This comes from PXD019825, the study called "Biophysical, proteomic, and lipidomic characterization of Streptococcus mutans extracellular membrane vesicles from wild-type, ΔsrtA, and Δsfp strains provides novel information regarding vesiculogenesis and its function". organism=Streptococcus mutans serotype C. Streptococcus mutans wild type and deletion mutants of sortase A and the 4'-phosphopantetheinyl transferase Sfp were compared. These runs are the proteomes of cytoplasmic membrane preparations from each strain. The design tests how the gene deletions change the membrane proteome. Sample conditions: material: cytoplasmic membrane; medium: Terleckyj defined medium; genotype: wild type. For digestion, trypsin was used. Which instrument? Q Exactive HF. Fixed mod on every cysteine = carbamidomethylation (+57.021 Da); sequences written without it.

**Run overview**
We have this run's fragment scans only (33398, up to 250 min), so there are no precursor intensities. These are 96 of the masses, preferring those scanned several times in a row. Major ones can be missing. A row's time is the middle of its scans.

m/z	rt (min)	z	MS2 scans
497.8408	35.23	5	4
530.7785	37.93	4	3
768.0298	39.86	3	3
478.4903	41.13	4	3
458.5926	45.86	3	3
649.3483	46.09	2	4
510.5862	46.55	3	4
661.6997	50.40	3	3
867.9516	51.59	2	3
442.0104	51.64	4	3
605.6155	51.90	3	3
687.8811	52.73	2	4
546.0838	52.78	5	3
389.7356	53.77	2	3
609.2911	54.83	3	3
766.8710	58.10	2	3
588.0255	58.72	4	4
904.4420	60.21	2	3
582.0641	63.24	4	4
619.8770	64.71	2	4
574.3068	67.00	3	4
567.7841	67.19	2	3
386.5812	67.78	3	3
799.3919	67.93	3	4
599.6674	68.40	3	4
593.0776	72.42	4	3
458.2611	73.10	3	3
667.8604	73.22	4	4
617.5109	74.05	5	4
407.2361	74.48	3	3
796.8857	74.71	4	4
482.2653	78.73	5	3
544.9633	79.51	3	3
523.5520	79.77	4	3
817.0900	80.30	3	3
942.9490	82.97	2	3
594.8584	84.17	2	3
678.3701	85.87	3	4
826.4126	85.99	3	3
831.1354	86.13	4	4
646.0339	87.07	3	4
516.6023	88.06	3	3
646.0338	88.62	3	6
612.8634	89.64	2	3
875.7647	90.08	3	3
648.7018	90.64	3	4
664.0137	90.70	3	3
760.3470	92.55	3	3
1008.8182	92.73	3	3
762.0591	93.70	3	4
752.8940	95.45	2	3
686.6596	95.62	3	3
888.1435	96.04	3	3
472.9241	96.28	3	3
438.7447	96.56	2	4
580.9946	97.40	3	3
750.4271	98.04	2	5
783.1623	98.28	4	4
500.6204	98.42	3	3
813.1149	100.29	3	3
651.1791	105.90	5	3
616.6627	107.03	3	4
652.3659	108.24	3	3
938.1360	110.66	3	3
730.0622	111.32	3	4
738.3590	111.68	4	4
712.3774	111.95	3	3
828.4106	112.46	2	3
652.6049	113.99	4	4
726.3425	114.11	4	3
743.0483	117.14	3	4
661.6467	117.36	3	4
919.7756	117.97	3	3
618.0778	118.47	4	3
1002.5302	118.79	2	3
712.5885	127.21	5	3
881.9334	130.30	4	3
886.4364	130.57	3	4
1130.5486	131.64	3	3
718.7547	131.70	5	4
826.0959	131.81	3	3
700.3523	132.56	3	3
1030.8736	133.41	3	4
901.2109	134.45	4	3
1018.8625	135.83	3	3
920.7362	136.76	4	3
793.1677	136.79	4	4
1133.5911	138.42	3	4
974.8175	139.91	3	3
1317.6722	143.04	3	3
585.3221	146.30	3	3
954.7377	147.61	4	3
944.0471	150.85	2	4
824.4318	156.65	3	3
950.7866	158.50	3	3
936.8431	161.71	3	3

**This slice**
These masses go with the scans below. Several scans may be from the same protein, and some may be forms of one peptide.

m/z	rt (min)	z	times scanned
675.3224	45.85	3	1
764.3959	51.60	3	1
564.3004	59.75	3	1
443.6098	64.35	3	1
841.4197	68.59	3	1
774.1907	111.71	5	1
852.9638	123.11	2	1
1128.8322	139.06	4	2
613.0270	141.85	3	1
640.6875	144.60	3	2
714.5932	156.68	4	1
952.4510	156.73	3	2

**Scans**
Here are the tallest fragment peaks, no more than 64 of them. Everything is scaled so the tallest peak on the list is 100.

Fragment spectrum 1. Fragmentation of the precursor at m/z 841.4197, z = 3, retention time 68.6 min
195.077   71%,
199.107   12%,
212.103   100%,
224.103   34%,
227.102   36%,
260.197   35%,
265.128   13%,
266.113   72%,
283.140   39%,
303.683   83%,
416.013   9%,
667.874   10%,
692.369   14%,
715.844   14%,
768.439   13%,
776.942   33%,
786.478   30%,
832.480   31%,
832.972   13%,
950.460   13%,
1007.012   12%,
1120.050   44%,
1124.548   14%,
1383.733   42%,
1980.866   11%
Fragment assignments: 195.077 b2-NH3, 199.107 int PE-CO, 212.103 b2, 227.102 int PE, 260.197 y2, 265.128 b3-H2O, 266.113 b3-NH3, 283.140 b3, 692.369 y12²⁺, 950.460 y17²⁺, 1007.012 y18²⁺, 1120.050 y20²⁺, 1383.733 y12
Putative IDs:
  NPAPEISENGEPGEERELALELK selected as M+1 0.90
Source protein: GTPase Obg (obg, Q8DUU2)

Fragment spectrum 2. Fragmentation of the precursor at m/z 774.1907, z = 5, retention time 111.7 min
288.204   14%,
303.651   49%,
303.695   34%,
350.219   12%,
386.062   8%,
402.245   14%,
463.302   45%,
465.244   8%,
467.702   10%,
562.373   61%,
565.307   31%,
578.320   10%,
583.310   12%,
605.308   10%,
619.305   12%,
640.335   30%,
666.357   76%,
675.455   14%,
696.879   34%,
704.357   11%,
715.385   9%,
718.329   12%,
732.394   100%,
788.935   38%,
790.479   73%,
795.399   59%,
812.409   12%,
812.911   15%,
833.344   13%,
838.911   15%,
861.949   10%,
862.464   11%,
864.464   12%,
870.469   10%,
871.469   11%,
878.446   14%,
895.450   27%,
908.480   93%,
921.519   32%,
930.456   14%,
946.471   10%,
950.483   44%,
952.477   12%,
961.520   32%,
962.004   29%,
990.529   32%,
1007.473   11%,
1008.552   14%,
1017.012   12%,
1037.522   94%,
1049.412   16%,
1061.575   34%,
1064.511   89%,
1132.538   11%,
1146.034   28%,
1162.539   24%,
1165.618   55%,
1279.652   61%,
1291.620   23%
Fragment assignments: 288.204 y2, 350.219 int LHV, 402.245 y3, 463.302 b4, 465.244 int HVID, 562.373 b5, 565.307 y4, 583.310 y9²⁺, 640.335 y10²⁺, 666.357 y5, 675.455 b6, 696.879 y11²⁺, 732.394 y12²⁺, 788.935 y13²⁺, 790.479 b7, 795.399 y6, 812.409 b15²⁺, 812.911 b15²⁺ isotope, 861.949 y14-NH3²⁺, 870.469 y14²⁺, 908.480 y7, 921.519 b8, 990.529 b9-H2O, 1008.552 b9, 1037.522 y8, 1061.575 b10-H2O, 1064.511 b19²⁺, 1146.034 b20²⁺, 1165.618 y9, 1279.652 y10
Putative IDs:
  VILHVIDMSASEGRDPYEDYLAINKELETYNLR 0.99
Source protein: GTPase Obg (obg, Q8DUU2)

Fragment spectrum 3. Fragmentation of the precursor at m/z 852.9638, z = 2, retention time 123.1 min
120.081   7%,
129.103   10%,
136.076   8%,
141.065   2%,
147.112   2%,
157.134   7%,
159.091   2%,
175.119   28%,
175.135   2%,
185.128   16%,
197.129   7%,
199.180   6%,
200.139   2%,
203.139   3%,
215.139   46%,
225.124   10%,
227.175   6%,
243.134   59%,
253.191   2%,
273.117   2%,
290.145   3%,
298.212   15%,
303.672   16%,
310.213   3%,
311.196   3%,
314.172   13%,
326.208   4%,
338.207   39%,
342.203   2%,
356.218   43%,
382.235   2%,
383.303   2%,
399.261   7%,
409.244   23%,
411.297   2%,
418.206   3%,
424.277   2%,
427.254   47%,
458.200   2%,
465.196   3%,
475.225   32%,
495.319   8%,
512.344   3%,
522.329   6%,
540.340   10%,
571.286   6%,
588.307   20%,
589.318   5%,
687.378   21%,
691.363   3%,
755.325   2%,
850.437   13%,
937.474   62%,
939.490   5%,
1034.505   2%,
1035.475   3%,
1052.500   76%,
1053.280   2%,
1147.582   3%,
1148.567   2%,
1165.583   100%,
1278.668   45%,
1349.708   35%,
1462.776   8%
Fragment assignments: 136.076 Imm-Y, 157.134 int LA-CO, 175.119 y1, 185.128 int LA, 199.180 int LL-CO, 215.139 a2, 225.124 b2-H2O, 227.175 int LL, 243.134 b2, 273.117 y2-NH3, 290.145 y2, 298.212 int LLA, 338.207 b3-H2O, 342.203 int ILD, 356.218 b3, 399.261 a4, 409.244 b4-H2O, 411.297 int LLAI, 418.206 y3, 427.254 b4, 458.200 y4-NH3, 465.196 int DSYV, 475.225 y4, 512.344 a5, 522.329 b5-H2O, 540.340 b5, 571.286 y5-NH3, 588.307 y5, 687.378 y6, 850.437 y7, 937.474 y8, 1035.475 y9-NH3, 1052.500 y9, 1147.582 y10-H2O, 1148.567 y10-NH3, 1165.583 y10, 1278.668 y11, 1349.708 y12, 1462.776 y13
Putative IDs:
  ELLAILDSYVIGQDR 0.99
Source protein: ATP-dependent Clp protease ATP-binding subunit ClpX (clpX, Q8DUI0)

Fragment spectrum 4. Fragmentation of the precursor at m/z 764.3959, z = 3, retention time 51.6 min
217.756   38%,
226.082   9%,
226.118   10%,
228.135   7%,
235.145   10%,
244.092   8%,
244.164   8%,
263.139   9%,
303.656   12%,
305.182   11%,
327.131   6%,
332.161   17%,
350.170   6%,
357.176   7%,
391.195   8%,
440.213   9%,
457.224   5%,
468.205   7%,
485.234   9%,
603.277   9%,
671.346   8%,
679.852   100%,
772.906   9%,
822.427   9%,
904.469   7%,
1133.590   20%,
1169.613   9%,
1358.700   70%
Fragment assignments: 226.082 int EN-H2O, 226.118 int PQ, 228.135 int NL, 235.145 int YV-CO, 244.092 int EN, 263.139 int YV, 305.182 y3, 332.161 int YVS-H2O, 350.170 int YVS, 357.176 int ENL, 391.195 int NLY, 468.205 b5-NH3, 485.234 b5, 671.346 y13-NH3²⁺, 679.852 y13²⁺, 772.906 y15²⁺, 822.427 y16²⁺, 1133.590 y11, 1358.700 y13
Putative IDs:
  GAENLYVSVPQGTTVRDAQTGK 0.90
Source protein: GTPase Obg (obg, Q8DUU2)

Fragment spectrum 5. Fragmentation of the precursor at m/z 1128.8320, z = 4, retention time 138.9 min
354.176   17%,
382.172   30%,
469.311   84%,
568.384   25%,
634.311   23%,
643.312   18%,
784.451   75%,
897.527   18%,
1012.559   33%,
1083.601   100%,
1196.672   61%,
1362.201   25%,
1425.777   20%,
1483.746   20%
Fragment assignments: 469.311 y4, 568.384 y5, 784.451 y7, 897.527 y8, 1012.559 y9, 1083.601 y10, 1196.672 y11
Putative IDs:
  IIAGNGVFICNECVELSQEIIREELAEEVLADLSEVPKPK selected as M+1 0.35
  IIAGN[+0.9840]GVFICNECVELSQEIIREELAEEVLADLSEVPKPK 0.15
  other 0.50
A deamidated peptide is hard to tell from a heavier isotope of the unmodified one.
Source protein: ATP-dependent Clp protease ATP-binding subunit ClpX (clpX, Q8DUI0), if the peptide is right

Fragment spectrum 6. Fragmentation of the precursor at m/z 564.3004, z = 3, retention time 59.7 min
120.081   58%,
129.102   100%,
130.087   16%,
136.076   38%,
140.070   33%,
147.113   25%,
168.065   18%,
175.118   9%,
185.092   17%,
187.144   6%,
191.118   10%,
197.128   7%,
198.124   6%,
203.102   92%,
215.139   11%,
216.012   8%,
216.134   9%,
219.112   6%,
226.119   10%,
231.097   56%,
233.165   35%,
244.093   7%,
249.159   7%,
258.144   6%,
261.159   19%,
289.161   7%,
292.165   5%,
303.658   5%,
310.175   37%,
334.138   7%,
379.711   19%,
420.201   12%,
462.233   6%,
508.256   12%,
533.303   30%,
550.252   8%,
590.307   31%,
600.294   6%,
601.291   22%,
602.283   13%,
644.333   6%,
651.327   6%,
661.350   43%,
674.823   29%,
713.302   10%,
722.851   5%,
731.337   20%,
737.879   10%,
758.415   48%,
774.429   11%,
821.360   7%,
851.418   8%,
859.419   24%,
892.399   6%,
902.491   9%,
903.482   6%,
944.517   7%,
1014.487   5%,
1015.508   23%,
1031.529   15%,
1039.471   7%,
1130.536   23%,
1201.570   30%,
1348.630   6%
Against scan 4, this peptide measures about 600.29 Da lighter. Moved by the same mass, divided by the ion's charge: that scan's y11 to 533.303 (y5 here), y13 to 758.415 (y7 here), y13²⁺ to 379.711 (y7²⁺ here).
Fragment assignments: 136.076 Imm-Y, 175.118 y1, 379.711 y7²⁺, 533.303 y5, 644.333 y6-NH3, 758.415 y7, 944.517 y9
Putative IDs:
  GAENLYVSVPQGTTVR 0.90
Source protein: GTPase Obg (obg, Q8DUU2)
Further peaks fit a co-eluting peptide: TELFADGVKEYEYK/3 at m/z 564.61, with 147.113 y1, 231.097 b2, 310.175 y2, 602.283 y4, 859.419 y6, 1015.508 y8, 1130.536 y9, 1201.570 y10

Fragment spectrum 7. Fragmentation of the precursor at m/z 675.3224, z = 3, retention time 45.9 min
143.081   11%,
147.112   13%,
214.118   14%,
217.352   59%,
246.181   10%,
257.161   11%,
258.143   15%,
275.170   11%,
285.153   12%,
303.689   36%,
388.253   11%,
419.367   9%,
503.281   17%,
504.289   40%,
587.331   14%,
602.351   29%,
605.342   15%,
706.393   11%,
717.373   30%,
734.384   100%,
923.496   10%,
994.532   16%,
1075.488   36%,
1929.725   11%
Fragment assignments: 147.112 y1, 257.161 y2-H2O, 258.143 y2-NH3, 275.170 y2, 388.253 y3, 503.281 y4, 504.289 b4, 587.331 b5-H2O, 602.351 y5, 605.342 b5, 717.373 y6, 734.384 b6, 1075.488 y9
Putative IDs:
  RISFTESQDDQDVDLQK 0.99
Source protein: ATP-dependent Clp protease ATP-binding subunit ClpX (clpX, Q8DUI0)

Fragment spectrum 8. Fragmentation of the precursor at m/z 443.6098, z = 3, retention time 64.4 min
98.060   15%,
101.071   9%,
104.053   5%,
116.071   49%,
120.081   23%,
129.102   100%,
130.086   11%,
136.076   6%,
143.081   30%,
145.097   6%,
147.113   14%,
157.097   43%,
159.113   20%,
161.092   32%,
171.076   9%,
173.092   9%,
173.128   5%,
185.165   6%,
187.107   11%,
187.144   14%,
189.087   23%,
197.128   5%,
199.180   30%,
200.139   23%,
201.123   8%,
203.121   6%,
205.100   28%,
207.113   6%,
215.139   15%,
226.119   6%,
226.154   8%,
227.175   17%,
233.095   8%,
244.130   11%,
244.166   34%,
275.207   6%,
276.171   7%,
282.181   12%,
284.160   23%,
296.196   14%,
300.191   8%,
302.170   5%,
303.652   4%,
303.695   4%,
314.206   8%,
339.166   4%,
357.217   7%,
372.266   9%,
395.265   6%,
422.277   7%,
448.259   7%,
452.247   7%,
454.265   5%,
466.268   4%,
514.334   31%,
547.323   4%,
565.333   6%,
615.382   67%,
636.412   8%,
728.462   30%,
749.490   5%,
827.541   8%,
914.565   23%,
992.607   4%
Fragment assignments: 129.102 y1-H2O, 130.086 y1-NH3, 147.113 y1, 161.092 a2, 171.076 b2-H2O, 189.087 b2, 226.119 int TAA-H2O, 226.154 y2-H2O, 244.130 int TAA, 244.166 y2, 282.181 int LSV-H2O, 284.160 b3-H2O, 296.196 int LLS-H2O, 300.191 int LSV, 302.170 b3, 314.206 int LLS, 514.334 y5, 615.382 y6, 728.462 y7, 827.541 y8, 914.565 y9
Putative IDs:
  STLLSVITAAKPK 0.99
Source protein: GTPase Obg (obg, Q8DUU2)
Further peaks fit a co-eluting peptide: TMVGSASFDKITLFKK/4 at m/z 444.00, with 233.095 b2, 275.207 y2, 422.277 y3, 636.412 y5, 749.490 y6, 992.607 y8

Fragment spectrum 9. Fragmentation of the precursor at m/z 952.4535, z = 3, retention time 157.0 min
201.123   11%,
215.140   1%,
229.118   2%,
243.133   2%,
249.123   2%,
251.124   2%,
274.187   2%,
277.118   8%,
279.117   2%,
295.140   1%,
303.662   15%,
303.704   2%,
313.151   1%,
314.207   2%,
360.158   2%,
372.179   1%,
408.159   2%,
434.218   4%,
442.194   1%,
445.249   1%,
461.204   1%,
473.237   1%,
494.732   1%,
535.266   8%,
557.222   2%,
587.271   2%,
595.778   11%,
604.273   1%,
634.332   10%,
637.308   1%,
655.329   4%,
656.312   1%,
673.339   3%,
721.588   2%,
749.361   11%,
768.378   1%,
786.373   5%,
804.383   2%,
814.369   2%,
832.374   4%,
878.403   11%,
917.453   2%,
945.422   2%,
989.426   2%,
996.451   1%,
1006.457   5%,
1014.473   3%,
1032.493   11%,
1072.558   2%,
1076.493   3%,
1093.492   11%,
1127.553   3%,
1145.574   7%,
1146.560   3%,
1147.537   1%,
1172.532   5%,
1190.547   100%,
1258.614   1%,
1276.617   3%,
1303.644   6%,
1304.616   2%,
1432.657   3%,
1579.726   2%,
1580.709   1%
Fragment assignments: 201.123 b2, 215.140 int IE-CO, 229.118 int LD, 243.133 int IE, 249.123 int FE-CO, 274.187 y2, 277.118 int FE, 279.117 int MF, 295.140 int PSQ-H2O, 313.151 int PSQ, 314.207 b3, 360.158 int MLD, 408.159 int MFE, 434.218 y3, 442.194 int PSQE, 461.204 int TMLD, 494.732 y8-H2O²⁺, 535.266 y4, 557.222 int PSQED, 595.778 y10²⁺, 634.332 y5, 655.329 b6-H2O, 673.339 b6, 749.361 y6, 786.373 b7-H2O, 804.383 b7, 878.403 y7, 989.426 y8-NH3, 1006.457 y8, 1014.473 b9-H2O, 1032.493 b9, 1093.492 y9, 1145.574 b10, 1172.532 y10-H2O, 1190.547 y10, 1258.614 b11-H2O, 1276.617 b11
Putative IDs:
  SIIEETMLDLMFEIPSQEDVTCVR 0.99
Source protein: ATP-dependent Clp protease ATP-binding subunit ClpX (clpX, Q8DUI0)

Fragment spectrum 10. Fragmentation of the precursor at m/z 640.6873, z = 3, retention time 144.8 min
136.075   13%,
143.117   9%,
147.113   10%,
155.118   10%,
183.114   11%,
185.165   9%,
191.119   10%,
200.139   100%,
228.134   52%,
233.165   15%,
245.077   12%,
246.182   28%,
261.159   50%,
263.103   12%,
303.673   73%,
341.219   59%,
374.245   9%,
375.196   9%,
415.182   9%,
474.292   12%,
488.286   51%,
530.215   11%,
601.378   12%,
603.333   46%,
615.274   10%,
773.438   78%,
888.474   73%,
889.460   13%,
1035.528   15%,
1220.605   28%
Fragment assignments: 147.113 y1, 200.139 a2, 228.134 b2, 233.165 int LF-CO, 245.077 int ED, 246.182 y2, 261.159 int LF, 263.103 int FD, 341.219 b3, 374.245 int ILF, 415.182 int DGIE, 474.292 y4, 488.286 b4, 601.378 b5, 603.333 y5, 773.438 y7, 888.474 y8, 1035.528 y9, 1220.605 y12
Putative IDs:
  NILFIVGGAFDGIEDIVK 0.99
Source protein: ATP-dependent Clp protease ATP-binding subunit ClpX (clpX, Q8DUI0)

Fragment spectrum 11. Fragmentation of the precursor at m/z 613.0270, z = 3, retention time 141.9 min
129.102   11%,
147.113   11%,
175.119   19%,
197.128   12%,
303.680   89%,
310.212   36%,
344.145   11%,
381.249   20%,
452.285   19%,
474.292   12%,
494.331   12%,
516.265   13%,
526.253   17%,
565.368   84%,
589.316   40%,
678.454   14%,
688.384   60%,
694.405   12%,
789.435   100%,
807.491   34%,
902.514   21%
Fragment assignments: 129.102 y1-H2O, 147.113 y1, 197.128 int PV, 310.212 b3, 344.145 int DDL, 381.249 int PVLA, 452.285 int PVLAA, 474.292 y4, 494.331 b5, 565.368 b6, 589.316 y5, 678.454 b7, 688.384 y6, 789.435 y7, 807.491 b8, 902.514 y8
Putative IDs:
  LPVLAALEQLTVDDLVK 0.99
Source protein: ATP-dependent Clp protease ATP-binding subunit ClpX (clpX, Q8DUI0)

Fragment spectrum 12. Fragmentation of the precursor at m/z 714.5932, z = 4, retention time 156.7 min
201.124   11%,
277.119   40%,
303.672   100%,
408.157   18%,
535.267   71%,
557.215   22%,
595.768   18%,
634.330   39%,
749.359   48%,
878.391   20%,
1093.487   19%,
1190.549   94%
Same neutral mass as scan 9, at another charge and at about the same time. Recurring here: that scan's b2, y4, y5, y6, y7, y9, y10 and y10²⁺.
Fragment assignments: 201.124 b2, 277.119 int FE, 408.157 int MFE, 535.267 y4, 557.215 int PSQED, 595.768 y10²⁺, 634.330 y5, 749.359 y6, 878.391 y7, 1093.487 y9, 1190.549 y10
Putative IDs:
  SIIEETMLDLMFEIPSQEDVTCVR 0.90
Source protein: ATP-dependent Clp protease ATP-binding subunit ClpX (clpX, Q8DUI0)

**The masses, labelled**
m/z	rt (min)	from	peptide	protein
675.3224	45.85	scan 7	RISFTESQDDQDVDLQK	clpX
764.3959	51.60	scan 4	GAENLYVSVPQGTTVRDAQTGK	obg
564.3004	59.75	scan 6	GAENLYVSVPQGTTVR	obg
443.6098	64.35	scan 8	STLLSVITAAKPK	obg
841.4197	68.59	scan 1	NPAPEISENGEPGEERELALELK selected as M+1	obg
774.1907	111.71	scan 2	VILHVIDMSASEGRDPYEDYLAINKELETYNLR	obg
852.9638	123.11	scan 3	ELLAILDSYVIGQDR	clpX
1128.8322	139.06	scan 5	IIAGNGVFICNECVELSQEIIREELAEEVLADLSEVPKPK selected as M+1 (only a guess)	clpX, if the peptide is right
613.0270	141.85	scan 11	LPVLAALEQLTVDDLVK	clpX
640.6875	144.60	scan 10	NILFIVGGAFDGIEDIVK	clpX
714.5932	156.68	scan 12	SIIEETMLDLMFEIPSQEDVTCVR	clpX
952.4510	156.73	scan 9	SIIEETMLDLMFEIPSQEDVTCVR	clpX

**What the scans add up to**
- Scans 1, 2, 4, 6 and 8: 5 peptides of GTPase Obg (obg, Q8DUU2). These scans cover residues 83-104, 136-158, 174-186 and 241-273 of its 436 residues.
- Scans 3, 7, 9, 10, 11 and 12: 5 peptides of ATP-dependent Clp protease ATP-binding subunit ClpX (clpX, Q8DUI0). These scans cover residues 66-80, 95-111, 241-258, 303-319 and 369-392 of its 410 residues. Scan 5 may belong here too.